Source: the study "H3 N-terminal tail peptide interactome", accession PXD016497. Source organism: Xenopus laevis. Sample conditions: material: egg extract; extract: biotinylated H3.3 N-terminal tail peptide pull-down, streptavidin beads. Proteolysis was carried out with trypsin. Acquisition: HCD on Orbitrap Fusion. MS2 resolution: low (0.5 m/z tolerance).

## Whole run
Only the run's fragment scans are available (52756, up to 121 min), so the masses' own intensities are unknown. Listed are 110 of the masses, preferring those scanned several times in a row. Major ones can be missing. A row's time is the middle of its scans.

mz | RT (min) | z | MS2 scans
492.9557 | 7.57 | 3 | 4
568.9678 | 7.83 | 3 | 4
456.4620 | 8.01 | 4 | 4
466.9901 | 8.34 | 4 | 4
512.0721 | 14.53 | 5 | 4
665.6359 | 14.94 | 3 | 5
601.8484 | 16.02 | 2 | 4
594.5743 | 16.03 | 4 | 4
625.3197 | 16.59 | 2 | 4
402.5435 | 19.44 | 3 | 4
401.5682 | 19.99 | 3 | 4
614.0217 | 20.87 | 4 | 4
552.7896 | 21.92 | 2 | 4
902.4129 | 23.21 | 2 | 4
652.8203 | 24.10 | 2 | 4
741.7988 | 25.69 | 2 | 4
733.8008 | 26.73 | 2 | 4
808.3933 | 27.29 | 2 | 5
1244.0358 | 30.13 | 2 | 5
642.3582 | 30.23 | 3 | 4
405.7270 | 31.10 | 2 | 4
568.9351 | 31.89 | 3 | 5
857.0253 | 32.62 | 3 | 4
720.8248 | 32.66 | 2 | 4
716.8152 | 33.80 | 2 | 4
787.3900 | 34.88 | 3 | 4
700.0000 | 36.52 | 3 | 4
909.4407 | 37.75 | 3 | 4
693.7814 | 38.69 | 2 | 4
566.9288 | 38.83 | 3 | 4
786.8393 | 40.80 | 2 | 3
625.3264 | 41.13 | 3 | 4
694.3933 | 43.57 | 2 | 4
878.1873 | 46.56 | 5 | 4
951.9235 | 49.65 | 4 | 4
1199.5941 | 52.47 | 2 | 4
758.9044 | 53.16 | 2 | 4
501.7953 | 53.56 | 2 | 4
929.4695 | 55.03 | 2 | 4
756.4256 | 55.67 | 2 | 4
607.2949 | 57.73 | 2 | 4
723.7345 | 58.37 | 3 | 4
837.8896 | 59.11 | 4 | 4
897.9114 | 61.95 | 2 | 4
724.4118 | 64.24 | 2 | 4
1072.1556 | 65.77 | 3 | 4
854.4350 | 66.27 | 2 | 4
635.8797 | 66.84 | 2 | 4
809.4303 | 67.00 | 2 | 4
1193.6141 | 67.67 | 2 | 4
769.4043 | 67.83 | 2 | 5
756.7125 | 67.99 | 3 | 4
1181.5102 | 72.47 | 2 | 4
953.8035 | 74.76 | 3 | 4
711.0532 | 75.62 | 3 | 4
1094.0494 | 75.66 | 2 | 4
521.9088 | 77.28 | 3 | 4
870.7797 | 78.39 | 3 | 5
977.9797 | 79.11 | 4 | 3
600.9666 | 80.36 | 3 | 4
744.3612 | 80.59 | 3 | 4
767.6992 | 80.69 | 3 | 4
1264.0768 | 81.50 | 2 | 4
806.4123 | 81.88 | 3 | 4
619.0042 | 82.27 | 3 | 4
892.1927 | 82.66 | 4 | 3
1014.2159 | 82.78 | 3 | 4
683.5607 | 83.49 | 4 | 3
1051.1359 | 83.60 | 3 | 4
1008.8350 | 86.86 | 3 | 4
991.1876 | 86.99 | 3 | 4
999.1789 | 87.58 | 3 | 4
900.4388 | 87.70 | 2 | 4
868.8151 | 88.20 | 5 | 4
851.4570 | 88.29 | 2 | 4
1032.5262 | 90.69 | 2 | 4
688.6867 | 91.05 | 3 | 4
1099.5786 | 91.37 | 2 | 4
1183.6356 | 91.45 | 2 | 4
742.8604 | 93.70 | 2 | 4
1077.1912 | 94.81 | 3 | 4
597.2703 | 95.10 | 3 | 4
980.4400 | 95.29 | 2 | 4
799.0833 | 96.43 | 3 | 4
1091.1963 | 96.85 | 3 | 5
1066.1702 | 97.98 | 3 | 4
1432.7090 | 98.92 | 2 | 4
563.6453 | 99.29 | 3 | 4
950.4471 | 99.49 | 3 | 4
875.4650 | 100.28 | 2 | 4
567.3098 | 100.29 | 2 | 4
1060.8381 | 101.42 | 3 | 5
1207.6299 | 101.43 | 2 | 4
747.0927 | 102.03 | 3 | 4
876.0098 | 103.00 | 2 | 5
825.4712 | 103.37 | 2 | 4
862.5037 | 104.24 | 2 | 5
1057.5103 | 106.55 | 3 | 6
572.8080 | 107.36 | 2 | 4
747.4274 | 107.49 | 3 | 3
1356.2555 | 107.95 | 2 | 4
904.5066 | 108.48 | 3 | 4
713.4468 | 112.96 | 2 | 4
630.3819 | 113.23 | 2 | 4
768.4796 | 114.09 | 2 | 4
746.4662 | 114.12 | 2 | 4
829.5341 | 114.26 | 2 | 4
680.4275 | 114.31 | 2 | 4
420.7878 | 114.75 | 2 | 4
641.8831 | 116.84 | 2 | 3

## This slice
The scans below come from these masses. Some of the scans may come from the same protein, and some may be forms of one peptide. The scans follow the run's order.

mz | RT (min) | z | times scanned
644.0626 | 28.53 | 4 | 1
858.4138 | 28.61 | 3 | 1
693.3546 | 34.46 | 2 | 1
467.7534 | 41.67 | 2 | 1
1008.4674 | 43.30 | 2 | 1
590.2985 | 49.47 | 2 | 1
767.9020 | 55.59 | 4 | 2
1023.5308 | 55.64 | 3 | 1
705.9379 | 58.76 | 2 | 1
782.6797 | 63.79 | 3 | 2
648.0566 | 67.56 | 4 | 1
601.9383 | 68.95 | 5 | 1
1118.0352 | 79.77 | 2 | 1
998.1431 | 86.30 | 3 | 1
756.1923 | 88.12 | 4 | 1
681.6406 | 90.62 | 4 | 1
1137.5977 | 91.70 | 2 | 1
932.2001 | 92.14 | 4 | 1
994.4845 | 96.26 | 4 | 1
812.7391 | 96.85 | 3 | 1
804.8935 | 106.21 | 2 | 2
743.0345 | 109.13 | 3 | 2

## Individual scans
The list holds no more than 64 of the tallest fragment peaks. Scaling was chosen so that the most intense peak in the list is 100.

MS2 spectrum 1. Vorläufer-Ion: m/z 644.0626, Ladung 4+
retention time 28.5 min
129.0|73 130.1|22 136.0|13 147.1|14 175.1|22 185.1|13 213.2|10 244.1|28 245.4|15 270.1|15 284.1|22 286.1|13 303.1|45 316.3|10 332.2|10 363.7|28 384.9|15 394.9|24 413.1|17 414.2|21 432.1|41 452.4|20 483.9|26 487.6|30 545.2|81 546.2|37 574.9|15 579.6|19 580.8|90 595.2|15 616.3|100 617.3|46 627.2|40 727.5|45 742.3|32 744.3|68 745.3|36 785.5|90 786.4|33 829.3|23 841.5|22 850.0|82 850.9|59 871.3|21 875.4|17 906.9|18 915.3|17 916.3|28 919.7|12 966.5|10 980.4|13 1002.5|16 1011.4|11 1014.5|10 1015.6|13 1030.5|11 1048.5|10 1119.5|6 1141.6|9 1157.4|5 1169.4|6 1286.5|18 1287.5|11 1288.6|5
Best hit: LRAEGGASEGTKEPADEMQALEQR (confidence 0.99)
Source protein: Pre-mRNA-splicing factor SYF1 (xab2.L, A0JPH9)
Fragment ions: 136.0 -> b2++, 175.1 -> y1, 270.1 -> b2, 286.1 -> y2-NH3, 303.1 -> y2, 414.2 -> y3-H2O, 432.1 -> y3, 545.2 -> y4, 546.2 -> y4 13C, 579.6 -> b12++, 616.3 -> y5, 617.3 -> y5 13C, 742.3 -> b8, 744.3 -> y6, 745.3 -> y6 13C, 785.5 -> b16++, 850.0 -> b17++, 871.3 -> b9, 875.4 -> y7, 915.3 -> b18++, 916.3 -> y16++, 1011.4 -> b11-H2O, 1119.5 -> y9, 1157.4 -> b12, 1286.5 -> b13, 1287.5 -> y11, 1288.6 -> y11 13C

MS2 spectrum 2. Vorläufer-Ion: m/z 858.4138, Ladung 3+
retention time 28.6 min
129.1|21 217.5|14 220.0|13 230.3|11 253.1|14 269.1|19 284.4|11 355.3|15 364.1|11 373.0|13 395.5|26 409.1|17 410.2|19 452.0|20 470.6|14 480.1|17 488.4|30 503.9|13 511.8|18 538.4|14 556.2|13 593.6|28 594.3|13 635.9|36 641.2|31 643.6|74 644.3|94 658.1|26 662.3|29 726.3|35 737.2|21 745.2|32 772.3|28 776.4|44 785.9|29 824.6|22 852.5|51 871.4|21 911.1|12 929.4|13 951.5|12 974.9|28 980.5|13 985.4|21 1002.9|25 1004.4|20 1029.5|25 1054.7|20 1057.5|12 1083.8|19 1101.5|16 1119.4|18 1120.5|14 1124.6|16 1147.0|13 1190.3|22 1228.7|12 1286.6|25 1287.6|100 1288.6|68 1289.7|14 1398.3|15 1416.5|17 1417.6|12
The same neutral mass as scan 1, in a different charge state and at about the same time. The peaks in common include scan 1's b9, b13, y9 and y11.
Best hit: LRAEGGASEGTKEPADEMQALEQR (confidence 0.90)
Source protein: Pre-mRNA-splicing factor SYF1 (xab2.L, A0JPH9)
Fragment ions: 253.1 -> b2-NH3, 643.6 -> b13++, 745.2 -> y21+++, 776.4 -> b16-H2O++, 871.4 -> b9, 1004.4 -> y8, 1029.5 -> b11, 1101.5 -> y9-H2O, 1119.4 -> y9, 1120.5 -> y9 13C, 1286.6 -> b13, 1287.6 -> y11, 1288.6 -> y11 13C, 1416.5 -> y12, 1417.6 -> y12 13C

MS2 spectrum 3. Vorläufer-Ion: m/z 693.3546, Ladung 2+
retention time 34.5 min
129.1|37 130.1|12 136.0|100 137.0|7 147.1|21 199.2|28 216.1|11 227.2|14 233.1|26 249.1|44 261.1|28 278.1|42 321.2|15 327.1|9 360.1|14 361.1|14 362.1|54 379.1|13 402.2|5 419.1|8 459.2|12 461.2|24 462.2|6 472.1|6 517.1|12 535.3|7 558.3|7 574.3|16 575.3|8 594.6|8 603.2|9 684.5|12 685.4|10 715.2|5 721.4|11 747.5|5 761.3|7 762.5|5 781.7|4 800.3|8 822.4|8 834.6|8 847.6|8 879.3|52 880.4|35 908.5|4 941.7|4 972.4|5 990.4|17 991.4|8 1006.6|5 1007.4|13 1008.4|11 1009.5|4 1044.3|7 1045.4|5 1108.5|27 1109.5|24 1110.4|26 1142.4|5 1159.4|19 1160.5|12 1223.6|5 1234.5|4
Best hit: YNTQGTFLVSQK (confidence 0.99)
Source protein: Pre-mRNA-splicing factor SYF1 (xab2.L, A0JPH9)
Fragment ions: 129.1 -> y1-H2O, 147.1 -> y1, 261.1 -> b2-NH3, 278.1 -> b2, 362.1 -> y3, 379.1 -> b3, 461.2 -> y4, 462.2 -> y4 13C, 574.3 -> y5, 575.3 -> y5 13C, 684.5 -> prec-H2O++, 721.4 -> y6, 822.4 -> y7, 879.3 -> y8, 880.4 -> y8 13C, 908.5 -> b8-NH3, 990.4 -> y9-NH3, 991.4 -> y9-NH3 13C, 1006.6 -> b9-H2O, 1007.4 -> y9 or b9-NH3, 1108.5 -> y10, 1109.5 -> y10 13C

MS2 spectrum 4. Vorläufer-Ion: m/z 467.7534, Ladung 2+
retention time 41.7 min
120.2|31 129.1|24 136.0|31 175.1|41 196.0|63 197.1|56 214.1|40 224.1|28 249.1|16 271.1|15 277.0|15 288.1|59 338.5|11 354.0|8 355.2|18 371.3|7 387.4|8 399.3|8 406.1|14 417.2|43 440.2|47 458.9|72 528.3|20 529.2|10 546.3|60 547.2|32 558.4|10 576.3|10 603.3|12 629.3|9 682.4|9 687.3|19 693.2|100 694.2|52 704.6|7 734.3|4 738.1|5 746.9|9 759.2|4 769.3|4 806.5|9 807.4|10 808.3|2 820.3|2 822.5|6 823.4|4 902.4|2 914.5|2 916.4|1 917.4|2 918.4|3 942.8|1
Best hit: QLFEELR (confidence 0.99)
Source protein: Pyruvate kinase PKM (pkm, Q92122)
Fragment ions: 120.2 -> imm(F), 175.1 -> y1, 214.1 -> a2, 224.1 -> b2-H2O, 271.1 -> y2-NH3, 288.1 -> y2, 371.3 -> b3-H2O, 399.3 -> y3-H2O, 417.2 -> y3, 458.9 -> prec-H2O++, 528.3 -> y4-H2O, 546.3 -> y4, 629.3 -> b5-H2O, 693.2 -> y5, 694.2 -> y5 13C, 806.5 -> y6

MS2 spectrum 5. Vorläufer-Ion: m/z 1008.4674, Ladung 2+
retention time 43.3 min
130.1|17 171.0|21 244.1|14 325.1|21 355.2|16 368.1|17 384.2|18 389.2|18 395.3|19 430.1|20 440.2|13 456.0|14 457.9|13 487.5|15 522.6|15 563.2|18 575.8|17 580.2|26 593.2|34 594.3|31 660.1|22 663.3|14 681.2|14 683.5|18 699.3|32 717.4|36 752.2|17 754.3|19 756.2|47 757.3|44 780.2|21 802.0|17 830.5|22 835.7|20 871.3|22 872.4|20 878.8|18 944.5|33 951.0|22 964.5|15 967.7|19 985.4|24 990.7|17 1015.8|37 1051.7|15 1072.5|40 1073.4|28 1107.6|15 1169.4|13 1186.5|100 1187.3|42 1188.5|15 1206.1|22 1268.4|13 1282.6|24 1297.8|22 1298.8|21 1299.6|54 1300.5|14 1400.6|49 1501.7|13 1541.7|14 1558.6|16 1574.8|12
Best hit: IGGETGTTINSNDYGFGGQK (confidence 0.99)
Source protein: Far upstream element-binding protein 1 (fubp1.S, A0A8J0V8K7)
Fragment ions: 130.1 -> y1-NH3, 171.0 -> b2, 389.2 -> y4, 430.1 -> a5, 440.2 -> b5-H2O, 593.2 -> y6, 699.3 -> b8-H2O, 717.4 -> b8, 756.2 -> y7, 830.5 -> b9 or y16++, 871.3 -> y8, 944.5 -> b10, 985.4 -> y9, 1072.5 -> y10, 1073.4 -> y10 13C, 1186.5 -> y11, 1187.3 -> y11 13C, 1299.6 -> y12, 1300.5 -> y12 13C, 1400.6 -> y13, 1501.7 -> y14, 1558.6 -> y15

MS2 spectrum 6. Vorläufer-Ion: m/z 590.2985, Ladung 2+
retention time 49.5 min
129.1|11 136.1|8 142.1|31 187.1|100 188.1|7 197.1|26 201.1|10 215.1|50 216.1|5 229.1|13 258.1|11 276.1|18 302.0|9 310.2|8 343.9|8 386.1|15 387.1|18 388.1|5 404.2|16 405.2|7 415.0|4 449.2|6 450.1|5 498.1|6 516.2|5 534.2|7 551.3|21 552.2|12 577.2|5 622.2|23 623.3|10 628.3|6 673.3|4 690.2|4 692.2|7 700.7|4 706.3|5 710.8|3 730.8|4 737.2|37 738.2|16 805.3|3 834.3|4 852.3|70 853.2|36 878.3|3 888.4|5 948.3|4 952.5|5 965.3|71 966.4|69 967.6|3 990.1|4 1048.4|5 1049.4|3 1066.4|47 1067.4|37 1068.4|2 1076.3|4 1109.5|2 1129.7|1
Best hit: ITLDDAFQEK (confidence 0.99)
Source protein: a variant or close relative of Pyruvate kinase PKM (pkm, Q92122)
Fragment ions: 129.1 -> y1-H2O, 187.1 -> a2, 197.1 -> b2-H2O, 215.1 -> b2, 258.1 -> y2-H2O, 276.1 -> y2, 310.2 -> b3-H2O, 386.1 -> y3-H2O, 387.1 -> y3-NH3, 388.1 -> y3-NH3 13C, 404.2 -> y3, 551.3 -> y4, 622.2 -> y5, 623.3 -> y5 13C, 737.2 -> y6, 738.2 -> y6 13C, 834.3 -> y7-H2O, 852.3 -> y7, 853.2 -> y7 13C, 948.3 -> y8-NH3, 965.3 -> y8, 1048.4 -> y9-H2O, 1066.4 -> y9, 1067.4 -> y9 13C

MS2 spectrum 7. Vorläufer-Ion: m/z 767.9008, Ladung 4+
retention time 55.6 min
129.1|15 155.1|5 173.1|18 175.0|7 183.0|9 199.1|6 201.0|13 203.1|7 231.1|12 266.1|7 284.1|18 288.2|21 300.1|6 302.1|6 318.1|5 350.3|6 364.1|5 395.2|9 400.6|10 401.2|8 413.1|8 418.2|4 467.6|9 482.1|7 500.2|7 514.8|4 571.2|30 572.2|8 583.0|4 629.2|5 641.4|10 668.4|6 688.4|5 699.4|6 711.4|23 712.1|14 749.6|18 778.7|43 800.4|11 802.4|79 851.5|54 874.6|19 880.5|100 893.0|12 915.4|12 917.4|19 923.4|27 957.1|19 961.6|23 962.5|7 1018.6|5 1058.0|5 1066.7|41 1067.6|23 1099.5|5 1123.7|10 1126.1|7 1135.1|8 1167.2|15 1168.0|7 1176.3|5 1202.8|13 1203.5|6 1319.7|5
Best hit: EATESFASNPIHYRPVAVALDTKGPEIR (confidence 0.99)
Source protein: a variant or close relative of Pyruvate kinase PKM (pkm, Q92122)
Fragment ions: 173.1 -> a2, 175.0 -> y1, 183.0 -> b2-H2O, 201.0 -> b2, 284.1 -> b3-H2O, 288.2 -> y2, 302.1 -> b3, 350.3 -> y6++, 400.6 -> y7++, 413.1 -> b4-H2O, 500.2 -> b5-H2O, 514.8 -> y9++, 571.2 -> y5, 572.2 -> y5 13C, 641.4 -> y17+++, 699.4 -> y6, 711.4 -> y19+++, 749.6 -> y20+++, 778.7 -> y21+++, 800.4 -> y7, 802.4 -> b14++ or y22+++, 880.5 -> y24+++, 893.0 -> y16++, 915.4 -> y8, 923.4 -> y25+++, 957.1 -> y26+++, 961.6 -> y17++, 1066.7 -> y19++, 1099.5 -> y10, 1123.7 -> y20++, 1126.1 -> b21-H2O++, 1135.1 -> b21++, 1167.2 -> y21++, 1202.8 -> y22++, 1319.7 -> y24++

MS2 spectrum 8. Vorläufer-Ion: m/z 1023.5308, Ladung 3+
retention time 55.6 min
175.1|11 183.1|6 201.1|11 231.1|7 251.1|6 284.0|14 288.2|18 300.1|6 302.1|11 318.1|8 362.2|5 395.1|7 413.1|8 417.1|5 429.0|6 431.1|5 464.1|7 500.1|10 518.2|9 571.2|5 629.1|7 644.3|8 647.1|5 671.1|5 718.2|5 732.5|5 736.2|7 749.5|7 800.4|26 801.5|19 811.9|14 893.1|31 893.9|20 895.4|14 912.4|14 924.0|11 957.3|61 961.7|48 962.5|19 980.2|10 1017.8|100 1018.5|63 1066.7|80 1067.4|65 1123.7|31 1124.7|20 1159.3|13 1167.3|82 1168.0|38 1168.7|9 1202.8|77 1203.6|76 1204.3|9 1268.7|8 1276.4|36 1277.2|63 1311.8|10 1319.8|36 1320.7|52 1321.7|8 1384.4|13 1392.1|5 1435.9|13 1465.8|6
Same neutral mass as scan 7, at another charge and at about the same time. The peaks in common include scan 7's y17++, y19++, y20++, y20+++, y21++, y22++, y24++ and y26+++.
Best hit: EATESFASNPIHYRPVAVALDTKGPEIR (confidence 0.99)
Source protein: a variant or close relative of Pyruvate kinase PKM (pkm, Q92122)
Fragment ions: 175.1 -> y1, 183.1 -> b2-H2O, 201.1 -> b2, 284.0 -> b3-H2O, 288.2 -> y2, 302.1 -> b3, 413.1 -> b4-H2O, 417.1 -> y3, 431.1 -> b4, 500.1 -> b5-H2O, 518.2 -> b5, 571.2 -> y5, 718.2 -> b7-H2O, 736.2 -> b7, 749.5 -> y20+++, 800.4 -> y7, 811.9 -> y15++, 893.1 -> y16++, 957.3 -> y26+++, 961.7 -> y17++, 1017.8 -> prec-H2O+++, 1018.5 -> y18++, 1066.7 -> y19++, 1123.7 -> y20++, 1167.3 -> y21++, 1202.8 -> y22++, 1276.4 -> y23++, 1319.8 -> y24++, 1384.4 -> y25++, 1465.8 -> y14

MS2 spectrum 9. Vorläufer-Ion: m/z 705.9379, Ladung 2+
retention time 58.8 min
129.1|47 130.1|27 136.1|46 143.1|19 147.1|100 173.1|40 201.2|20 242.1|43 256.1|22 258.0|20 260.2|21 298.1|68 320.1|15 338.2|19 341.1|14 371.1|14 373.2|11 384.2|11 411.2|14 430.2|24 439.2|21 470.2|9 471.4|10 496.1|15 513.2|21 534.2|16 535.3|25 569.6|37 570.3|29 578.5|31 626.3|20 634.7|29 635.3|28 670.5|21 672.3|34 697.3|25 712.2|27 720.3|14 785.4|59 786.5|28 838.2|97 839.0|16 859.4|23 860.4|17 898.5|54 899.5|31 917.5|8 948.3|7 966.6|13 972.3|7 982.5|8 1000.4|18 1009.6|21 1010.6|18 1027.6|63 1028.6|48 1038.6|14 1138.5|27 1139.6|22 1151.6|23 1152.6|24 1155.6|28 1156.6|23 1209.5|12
Best hit: AALQELLNKGLIK (confidence 0.99)
Source protein: 40S ribosomal protein S25 (rps25.L, A0A8J0T8P6)
Fragment ions: 129.1 -> y1-H2O, 143.1 -> b2, 147.1 -> y1, 242.1 -> y2-H2O, 256.1 -> b3, 260.2 -> y2, 373.2 -> y3, 384.2 -> b4, 430.2 -> y4, 496.1 -> b5-NH3, 513.2 -> b5, 578.5 -> y10++, 626.3 -> b6, 670.5 -> y12++, 672.3 -> y6, 785.4 -> y7, 786.5 -> y7 13C, 898.5 -> y8, 899.5 -> y8 13C, 1009.6 -> y9-H2O, 1027.6 -> y9, 1028.6 -> y9 13C, 1038.6 -> b10, 1151.6 -> b11, 1155.6 -> y10, 1156.6 -> y10 13C

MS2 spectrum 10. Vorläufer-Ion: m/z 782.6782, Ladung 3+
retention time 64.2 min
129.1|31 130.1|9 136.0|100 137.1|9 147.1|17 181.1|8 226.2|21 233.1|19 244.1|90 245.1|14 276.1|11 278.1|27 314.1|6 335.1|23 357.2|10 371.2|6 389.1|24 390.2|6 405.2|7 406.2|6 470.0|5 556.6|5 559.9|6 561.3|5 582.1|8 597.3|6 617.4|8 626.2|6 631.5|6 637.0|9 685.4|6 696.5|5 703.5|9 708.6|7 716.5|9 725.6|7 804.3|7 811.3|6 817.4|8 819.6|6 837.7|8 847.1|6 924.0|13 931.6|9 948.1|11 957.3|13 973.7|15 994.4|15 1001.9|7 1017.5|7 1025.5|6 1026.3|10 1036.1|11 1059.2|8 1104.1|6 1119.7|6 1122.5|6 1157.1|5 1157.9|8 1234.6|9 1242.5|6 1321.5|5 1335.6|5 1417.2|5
Best hit: no confident match

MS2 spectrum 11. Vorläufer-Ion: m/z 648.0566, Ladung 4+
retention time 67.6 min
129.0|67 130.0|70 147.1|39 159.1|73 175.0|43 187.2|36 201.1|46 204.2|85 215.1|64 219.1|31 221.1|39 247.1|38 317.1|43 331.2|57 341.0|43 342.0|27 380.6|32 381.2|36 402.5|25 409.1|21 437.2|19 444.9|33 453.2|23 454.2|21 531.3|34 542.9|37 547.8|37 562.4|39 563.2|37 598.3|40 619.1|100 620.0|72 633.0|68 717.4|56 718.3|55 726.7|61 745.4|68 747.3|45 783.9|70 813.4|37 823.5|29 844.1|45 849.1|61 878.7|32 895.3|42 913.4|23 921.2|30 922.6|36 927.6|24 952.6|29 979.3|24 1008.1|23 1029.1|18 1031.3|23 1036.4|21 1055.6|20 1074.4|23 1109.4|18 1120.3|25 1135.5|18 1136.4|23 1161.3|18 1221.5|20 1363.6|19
Best hit: EAVHEAWAEDVDSRVNFAMDIGK (confidence 0.99)
Source protein: Pyruvate kinase PKM (pkm, Q92122)
Fragment ions: 147.1 -> y1, 159.1 -> imm(W), 201.1 -> b2, 204.2 -> y2, 219.1 -> b4++, 317.1 -> y3, 437.2 -> b4, 619.1 -> y11++ or b11++, 726.7 -> y13++, 783.9 -> y14++, 823.5 -> b7, 895.3 -> y8

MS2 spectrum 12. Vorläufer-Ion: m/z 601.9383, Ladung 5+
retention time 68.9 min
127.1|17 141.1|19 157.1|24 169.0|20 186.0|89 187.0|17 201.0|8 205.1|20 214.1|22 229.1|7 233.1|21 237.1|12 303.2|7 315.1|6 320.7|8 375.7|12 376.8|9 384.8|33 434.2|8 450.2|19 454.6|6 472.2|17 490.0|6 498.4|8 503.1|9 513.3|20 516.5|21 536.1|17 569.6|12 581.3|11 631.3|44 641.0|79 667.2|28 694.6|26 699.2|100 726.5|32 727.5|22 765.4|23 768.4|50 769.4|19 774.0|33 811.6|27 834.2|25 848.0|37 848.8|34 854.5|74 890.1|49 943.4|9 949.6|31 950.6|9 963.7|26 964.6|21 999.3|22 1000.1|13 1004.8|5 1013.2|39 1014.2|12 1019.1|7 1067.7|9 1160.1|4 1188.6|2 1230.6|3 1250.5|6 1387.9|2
Best hit: NVTMPAVFRAPIRPDIVNFVHTNLRK (confidence 0.99)
Source protein: Large ribosomal subunit protein uL4A (rpl4-a, P08429)
Fragment ions: 186.0 -> a2, 214.1 -> b2, 303.2 -> y2, 315.1 -> b3, 384.8 -> y6++, 434.2 -> y7++, 513.3 -> y4-NH3, 631.3 -> y5, 765.4 -> y19+++, 768.4 -> y6, 769.4 -> y6 13C, 890.1 -> b16++, 1387.9 -> y24-H2O++

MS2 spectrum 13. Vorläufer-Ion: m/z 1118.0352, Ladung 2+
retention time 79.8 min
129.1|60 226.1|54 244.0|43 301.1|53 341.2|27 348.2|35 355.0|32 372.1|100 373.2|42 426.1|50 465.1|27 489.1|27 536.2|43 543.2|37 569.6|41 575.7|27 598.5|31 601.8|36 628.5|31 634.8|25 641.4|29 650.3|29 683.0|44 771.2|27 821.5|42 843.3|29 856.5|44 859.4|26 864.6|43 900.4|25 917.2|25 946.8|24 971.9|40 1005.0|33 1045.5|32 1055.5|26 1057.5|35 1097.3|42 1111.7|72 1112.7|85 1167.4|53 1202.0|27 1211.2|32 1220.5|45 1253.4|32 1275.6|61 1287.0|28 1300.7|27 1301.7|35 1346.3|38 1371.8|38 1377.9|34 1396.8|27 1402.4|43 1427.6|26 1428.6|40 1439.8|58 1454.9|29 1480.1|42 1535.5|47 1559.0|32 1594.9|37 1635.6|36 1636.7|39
Best hit: ATQAVETGEQYEMFNIYIK (confidence 0.90)
Source protein: Pre-mRNA-splicing factor SYF1 (xab2.L, A0JPH9)
Fragment ions: 129.1 -> y1-H2O, 301.1 -> b3, 355.0 -> b4-NH3, 372.1 -> b4, 536.2 -> y4, 650.3 -> y5, 859.4 -> a9, 1057.5 -> y8, 1220.5 -> y9, 1635.6 -> y13, 1636.7 -> y13 13C

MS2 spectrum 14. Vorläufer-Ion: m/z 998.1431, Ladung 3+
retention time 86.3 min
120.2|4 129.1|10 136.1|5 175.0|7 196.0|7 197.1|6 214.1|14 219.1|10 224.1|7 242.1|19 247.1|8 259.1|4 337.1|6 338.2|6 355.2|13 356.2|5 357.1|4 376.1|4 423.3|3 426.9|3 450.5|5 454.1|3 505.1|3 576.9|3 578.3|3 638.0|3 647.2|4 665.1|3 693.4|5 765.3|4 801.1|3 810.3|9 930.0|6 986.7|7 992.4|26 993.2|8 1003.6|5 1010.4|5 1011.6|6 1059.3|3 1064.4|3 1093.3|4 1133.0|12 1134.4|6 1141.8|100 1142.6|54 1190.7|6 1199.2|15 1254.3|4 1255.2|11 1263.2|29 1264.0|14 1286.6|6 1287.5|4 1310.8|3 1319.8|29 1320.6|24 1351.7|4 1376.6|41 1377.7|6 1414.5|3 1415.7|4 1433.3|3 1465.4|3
Best hit: QLIIQDPYYGRDEDFETVYQQCIR (confidence 0.99)
Source protein: Low molecular weight phosphotyrosine protein phosphatase (acp1.S, Q8UWG4)
Fragment ions: 120.2 -> imm(F), 136.1 -> imm(Y), 175.0 -> y1, 196.0 -> y3++, 214.1 -> a2, 224.1 -> b2-H2O, 242.1 -> b2, 337.1 -> b3-H2O, 355.2 -> b3, 578.3 -> b5-H2O, 647.2 -> y5, 693.4 -> b6-H2O, 810.3 -> y6, 930.0 -> y15++, 1010.4 -> y8, 1011.6 -> y16++, 1133.0 -> y18-NH3++ or y18-H2O++, 1134.4 -> b9, 1141.8 -> y18++, 1199.2 -> y19++, 1263.2 -> y20++, 1286.6 -> y10, 1287.5 -> y10 13C, 1319.8 -> y21++, 1376.6 -> y22++

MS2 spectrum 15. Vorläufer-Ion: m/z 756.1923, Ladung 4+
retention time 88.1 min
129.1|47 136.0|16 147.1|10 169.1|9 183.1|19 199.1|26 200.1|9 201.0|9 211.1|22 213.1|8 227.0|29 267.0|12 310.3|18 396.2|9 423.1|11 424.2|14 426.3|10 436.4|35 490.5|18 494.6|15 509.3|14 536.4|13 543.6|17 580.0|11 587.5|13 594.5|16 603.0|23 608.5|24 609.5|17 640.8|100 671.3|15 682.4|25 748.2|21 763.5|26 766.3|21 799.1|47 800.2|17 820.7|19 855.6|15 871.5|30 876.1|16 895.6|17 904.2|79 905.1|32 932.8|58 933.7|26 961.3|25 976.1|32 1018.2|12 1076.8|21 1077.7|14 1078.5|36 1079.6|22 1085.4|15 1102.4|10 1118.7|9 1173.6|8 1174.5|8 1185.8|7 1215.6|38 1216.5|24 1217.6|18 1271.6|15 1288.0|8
Best hit: PELAVDRVVVHPLVLLSVVDHFNRIGK (confidence 0.99)
Source protein: 26S proteasome non-ATPase regulatory subunit 7 (psmd7.L, Q66IY6)
Fragment ions: 129.1 -> y1-H2O, 147.1 -> y1, 199.1 -> a2, 227.0 -> b2, 436.4 -> y7++, 490.5 -> b9++, 587.5 -> y5, 608.5 -> b11++, 799.1 -> y14++, 855.6 -> y15++, 871.5 -> y7, 876.1 -> b16++, 904.2 -> y16++, 932.8 -> y25+++, 1078.5 -> b10, 1079.6 -> b10 13C, 1085.4 -> y9, 1215.6 -> b11, 1216.5 -> b11 13C, 1271.6 -> y11

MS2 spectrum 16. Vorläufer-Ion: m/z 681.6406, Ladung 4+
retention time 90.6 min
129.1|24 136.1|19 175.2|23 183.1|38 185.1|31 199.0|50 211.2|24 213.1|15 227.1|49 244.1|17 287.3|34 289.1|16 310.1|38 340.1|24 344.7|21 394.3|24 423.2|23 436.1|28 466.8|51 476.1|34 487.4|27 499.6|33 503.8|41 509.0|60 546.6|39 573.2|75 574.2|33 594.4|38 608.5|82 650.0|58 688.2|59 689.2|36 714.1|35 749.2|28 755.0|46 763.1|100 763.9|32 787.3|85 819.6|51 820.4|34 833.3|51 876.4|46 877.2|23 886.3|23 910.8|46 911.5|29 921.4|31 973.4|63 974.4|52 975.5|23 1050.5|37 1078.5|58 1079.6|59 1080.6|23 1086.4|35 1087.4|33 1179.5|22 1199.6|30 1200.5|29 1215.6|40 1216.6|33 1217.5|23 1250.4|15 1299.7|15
Relative to scan 15, this peptide measures about 298.21 Da lighter. Shared peaks include that scan's b2, b10, b11 and b11++. Shifted by that mass, divided by the ion's charge: scan 15's y5 to 289.1 (y2 here), y7 to 573.2 (y4 here), y7++ to 287.3 (y4++ here), y9 to 787.3 (y6 here), y11 to 973.4 (y8 here).
Best hit: PELAVDRVVVHPLVLLSVVDHFNR (confidence 0.99)
Source protein: 26S proteasome non-ATPase regulatory subunit 7 (psmd7.L, Q66IY6)
Fragment ions: 175.2 -> y1, 199.0 -> a2, 227.1 -> b2, 287.3 -> y4++, 289.1 -> y2, 340.1 -> b3, 344.7 -> y5++, 394.3 -> y6++, 436.1 -> y3, 476.1 -> b13+++, 487.4 -> y8++, 503.8 -> y13+++, 509.0 -> b14+++, 546.6 -> b15+++, 573.2 -> y4, 574.2 -> y4 13C, 608.5 -> b11++, 650.0 -> y11++, 688.2 -> y5, 755.0 -> y13++, 763.1 -> b14++, 787.3 -> y6, 819.6 -> b15++, 833.3 -> y22+++, 876.4 -> y23+++ or b16++, 886.3 -> y7, 973.4 -> y8, 1050.5 -> y18++, 1078.5 -> b10, 1086.4 -> y9, 1199.6 -> y10, 1215.6 -> b11, 1216.6 -> b11 13C

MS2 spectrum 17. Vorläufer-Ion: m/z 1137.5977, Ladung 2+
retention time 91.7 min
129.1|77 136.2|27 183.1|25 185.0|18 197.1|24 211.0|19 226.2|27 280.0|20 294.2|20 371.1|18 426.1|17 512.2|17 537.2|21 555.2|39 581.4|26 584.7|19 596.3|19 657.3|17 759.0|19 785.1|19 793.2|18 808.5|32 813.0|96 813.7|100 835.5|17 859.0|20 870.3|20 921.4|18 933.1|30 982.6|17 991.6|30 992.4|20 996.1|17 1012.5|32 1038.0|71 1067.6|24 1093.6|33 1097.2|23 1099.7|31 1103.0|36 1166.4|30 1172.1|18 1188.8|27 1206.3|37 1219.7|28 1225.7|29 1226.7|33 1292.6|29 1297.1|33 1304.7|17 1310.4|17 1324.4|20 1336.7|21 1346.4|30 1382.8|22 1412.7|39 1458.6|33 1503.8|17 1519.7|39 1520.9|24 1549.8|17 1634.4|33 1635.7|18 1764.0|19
Best hit: VTPLTQDPTEVTAIGAVEASFK (confidence 0.90)
Source protein: a variant or close relative of Pyruvate kinase PKM (pkm, Q92122)
Fragment ions: 129.1 -> y1-H2O, 183.1 -> b2-H2O, 280.0 -> b3-H2O, 294.2 -> y2, 512.2 -> b5, 581.4 -> y5, 808.5 -> y8, 835.5 -> b8-NH3, 921.4 -> y9, 1038.0 -> y20++, 1093.6 -> y11, 1304.7 -> y13-NH3, 1336.7 -> b13-NH3, 1519.7 -> y15, 1520.9 -> y15 13C

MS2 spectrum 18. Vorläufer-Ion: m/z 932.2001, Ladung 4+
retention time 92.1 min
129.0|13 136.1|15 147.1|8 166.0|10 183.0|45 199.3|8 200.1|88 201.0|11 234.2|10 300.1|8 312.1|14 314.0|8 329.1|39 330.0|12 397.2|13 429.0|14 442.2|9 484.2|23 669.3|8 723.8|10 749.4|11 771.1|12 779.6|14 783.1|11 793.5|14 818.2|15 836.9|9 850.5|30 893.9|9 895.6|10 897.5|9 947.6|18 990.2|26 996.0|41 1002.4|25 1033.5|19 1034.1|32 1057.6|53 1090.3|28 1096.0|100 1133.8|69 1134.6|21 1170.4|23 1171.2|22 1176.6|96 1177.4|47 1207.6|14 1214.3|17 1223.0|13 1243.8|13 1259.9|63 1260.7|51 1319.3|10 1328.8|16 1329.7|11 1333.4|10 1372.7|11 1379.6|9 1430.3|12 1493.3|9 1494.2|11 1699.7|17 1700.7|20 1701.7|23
Best hit: AQELDALENSHPIEVSVGHPSEVDEIFDAISYSK (confidence 0.99)
Source protein: Aminopeptidase (LOC733291, A4IFW8)
Fragment ions: 129.0 -> y1-H2O, 136.1 -> imm(Y), 147.1 -> y1, 183.0 -> b2-NH3, 199.3 -> y3++, 200.1 -> b2, 234.2 -> y2, 312.1 -> b3-NH3, 329.1 -> b3, 397.2 -> y3, 442.2 -> b4, 484.2 -> y4, 850.5 -> y15++, 947.6 -> y17++, 996.0 -> y27+++, 1057.6 -> y29+++, 1090.3 -> y20++, 1096.0 -> y30+++, 1170.4 -> b22++ or y32-H2O+++, 1176.6 -> y32+++, 1259.9 -> y23++, 1319.3 -> y24-H2O++, 1493.3 -> y27++, 1699.7 -> y15, 1700.7 -> y15 13C

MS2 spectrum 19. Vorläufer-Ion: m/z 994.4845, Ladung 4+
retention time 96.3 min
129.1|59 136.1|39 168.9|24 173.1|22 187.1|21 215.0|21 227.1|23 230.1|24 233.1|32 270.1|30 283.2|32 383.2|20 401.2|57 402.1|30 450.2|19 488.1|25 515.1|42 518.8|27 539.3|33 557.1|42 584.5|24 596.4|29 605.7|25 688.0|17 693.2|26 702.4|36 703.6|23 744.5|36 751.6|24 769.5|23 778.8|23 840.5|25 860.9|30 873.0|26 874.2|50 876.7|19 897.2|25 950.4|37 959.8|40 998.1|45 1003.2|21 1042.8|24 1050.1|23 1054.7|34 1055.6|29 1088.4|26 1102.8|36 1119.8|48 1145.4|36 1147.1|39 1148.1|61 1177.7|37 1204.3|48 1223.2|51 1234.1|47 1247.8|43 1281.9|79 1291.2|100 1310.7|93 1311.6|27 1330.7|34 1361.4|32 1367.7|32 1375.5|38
Best hit: no reliable match

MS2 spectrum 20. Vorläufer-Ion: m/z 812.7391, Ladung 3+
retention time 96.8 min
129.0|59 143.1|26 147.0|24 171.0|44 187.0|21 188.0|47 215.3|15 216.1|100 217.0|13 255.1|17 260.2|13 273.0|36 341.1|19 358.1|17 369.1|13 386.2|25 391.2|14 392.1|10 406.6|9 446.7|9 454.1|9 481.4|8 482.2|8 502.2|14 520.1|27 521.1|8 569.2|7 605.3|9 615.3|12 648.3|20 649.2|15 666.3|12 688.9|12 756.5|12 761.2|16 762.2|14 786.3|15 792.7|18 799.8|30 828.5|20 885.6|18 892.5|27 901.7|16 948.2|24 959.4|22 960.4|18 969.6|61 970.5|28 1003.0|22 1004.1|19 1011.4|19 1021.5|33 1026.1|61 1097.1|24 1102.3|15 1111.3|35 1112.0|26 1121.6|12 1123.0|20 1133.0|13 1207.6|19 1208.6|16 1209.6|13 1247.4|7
Best hit: NTGIICTIGP[Oxidation]AS[Dehydrated]CSVEMLKEMIK (confidence 0.80)
Source protein: a variant or close relative of Pyruvate kinase PKM (pkm, Q92122), if the peptide is right
Fragment ions: 129.0 -> y1-H2O, 147.0 -> y1, 188.0 -> a2, 216.1 -> b2, 255.1 -> b3-H2O, 260.2 -> y2, 273.0 -> b3, 369.1 -> b4-NH3, 386.2 -> b4, 391.2 -> y3, 502.2 -> y4-H2O, 615.3 -> b13++, 648.3 -> y5, 892.5 -> y7, 959.4 -> b19++, 969.6 -> y18++, 1021.5 -> y8, 1026.1 -> y19++, 1111.3 -> y21++, 1207.6 -> y10, 1208.6 -> y10 13C

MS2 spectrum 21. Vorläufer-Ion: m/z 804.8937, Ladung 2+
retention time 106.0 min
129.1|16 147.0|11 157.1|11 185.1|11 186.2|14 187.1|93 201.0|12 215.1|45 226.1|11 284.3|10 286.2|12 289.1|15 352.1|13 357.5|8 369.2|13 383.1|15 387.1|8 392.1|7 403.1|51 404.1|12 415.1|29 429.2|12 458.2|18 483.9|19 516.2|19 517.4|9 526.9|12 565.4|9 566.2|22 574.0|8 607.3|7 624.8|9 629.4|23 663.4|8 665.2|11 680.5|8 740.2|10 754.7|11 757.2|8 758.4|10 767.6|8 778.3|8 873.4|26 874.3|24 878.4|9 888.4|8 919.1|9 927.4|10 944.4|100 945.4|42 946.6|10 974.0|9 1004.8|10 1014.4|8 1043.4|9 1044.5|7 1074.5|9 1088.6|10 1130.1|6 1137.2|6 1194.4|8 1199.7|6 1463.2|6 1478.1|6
Best hit: TIAEC[Trioxidation]VADELINAAK (confidence 0.90)
Source protein: Small ribosomal subunit protein uS7 (rps5.S, Q7SYU3)
Fragment ions: 129.1 -> y1-H2O, 147.0 -> y1, 187.1 -> a2, 201.0 -> y2-NH3, 215.1 -> b2, 286.2 -> b3, 289.1 -> y3, 387.1 -> a4, 403.1 -> y4, 404.1 -> y4 13C, 415.1 -> b4, 516.2 -> y5, 566.2 -> b5, 629.4 -> y6, 665.2 -> b6, 758.4 -> y7, 873.4 -> y8, 927.4 -> y9-NH3, 944.4 -> y9, 945.4 -> y9 13C, 1043.4 -> y10, 1044.5 -> y10 13C, 1194.4 -> y11

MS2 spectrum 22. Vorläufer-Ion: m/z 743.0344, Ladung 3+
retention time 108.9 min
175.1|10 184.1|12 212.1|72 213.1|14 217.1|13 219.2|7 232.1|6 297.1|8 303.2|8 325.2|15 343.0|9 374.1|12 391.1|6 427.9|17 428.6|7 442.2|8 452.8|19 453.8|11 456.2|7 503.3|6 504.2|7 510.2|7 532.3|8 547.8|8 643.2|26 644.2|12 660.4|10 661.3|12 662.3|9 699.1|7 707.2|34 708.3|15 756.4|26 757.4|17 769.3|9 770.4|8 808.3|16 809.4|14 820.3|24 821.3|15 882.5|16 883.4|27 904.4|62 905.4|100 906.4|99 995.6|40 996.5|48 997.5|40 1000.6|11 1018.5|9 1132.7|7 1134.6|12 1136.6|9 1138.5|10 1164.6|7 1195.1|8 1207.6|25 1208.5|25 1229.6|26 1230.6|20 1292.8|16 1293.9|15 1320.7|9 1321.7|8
Best hit: no reliable match

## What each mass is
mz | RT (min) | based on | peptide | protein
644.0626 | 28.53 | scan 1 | LRAEGGASEGTKEPADEMQALEQR | xab2.L
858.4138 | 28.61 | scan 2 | LRAEGGASEGTKEPADEMQALEQR | xab2.L
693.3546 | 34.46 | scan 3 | YNTQGTFLVSQK | xab2.L
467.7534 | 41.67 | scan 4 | QLFEELR | pkm
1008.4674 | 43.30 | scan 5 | IGGETGTTINSNDYGFGGQK | fubp1.S
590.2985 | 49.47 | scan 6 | ITLDDAFQEK | a variant or close relative of pkm
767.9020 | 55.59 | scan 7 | EATESFASNPIHYRPVAVALDTKGPEIR | a variant or close relative of pkm
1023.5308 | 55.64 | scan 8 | EATESFASNPIHYRPVAVALDTKGPEIR | a variant or close relative of pkm
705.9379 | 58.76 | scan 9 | AALQELLNKGLIK | rps25.L
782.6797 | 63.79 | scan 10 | unassigned | -
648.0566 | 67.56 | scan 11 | EAVHEAWAEDVDSRVNFAMDIGK | pkm
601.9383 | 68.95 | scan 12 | NVTMPAVFRAPIRPDIVNFVHTNLRK | rpl4-a
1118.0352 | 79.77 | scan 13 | ATQAVETGEQYEMFNIYIK | xab2.L
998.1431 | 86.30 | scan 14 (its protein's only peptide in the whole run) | QLIIQDPYYGRDEDFETVYQQCIR | acp1.S (rests on one peptide)
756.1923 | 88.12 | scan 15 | PELAVDRVVVHPLVLLSVVDHFNRIGK | psmd7.L
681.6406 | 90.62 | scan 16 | PELAVDRVVVHPLVLLSVVDHFNR | psmd7.L
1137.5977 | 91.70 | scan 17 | VTPLTQDPTEVTAIGAVEASFK | a variant or close relative of pkm
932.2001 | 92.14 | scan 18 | AQELDALENSHPIEVSVGHPSEVDEIFDAISYSK | Aminopeptidase (A4IFW8)
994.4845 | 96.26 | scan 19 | unassigned | -
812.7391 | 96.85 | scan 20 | NTGIICTIGP[Oxidation]AS[Dehydrated]CSVEMLKEMIK (uncertain) | a variant or close relative of pkm, if the peptide is right
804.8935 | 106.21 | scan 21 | TIAEC[Trioxidation]VADELINAAK | rps5.S
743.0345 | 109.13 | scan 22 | unassigned | -

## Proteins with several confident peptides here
- Scans 1, 2, 3 and 13: 3 peptides of Pre-mRNA-splicing factor SYF1 (xab2.L, A0JPH9). These scans cover residues 610-628 and 725-760 of its 838 residues.
- Scans 4, 6, 7, 8, 11 and 17: 5 peptides of Pyruvate kinase PKM (pkm, Q92122) or of its close relatives. Scan 20 may belong here too.
- Scans 15 and 16: 2 peptides of 26S proteasome non-ATPase regulatory subunit 7 (psmd7.L, Q66IY6). These scans cover residues 2-28 of its 320 residues.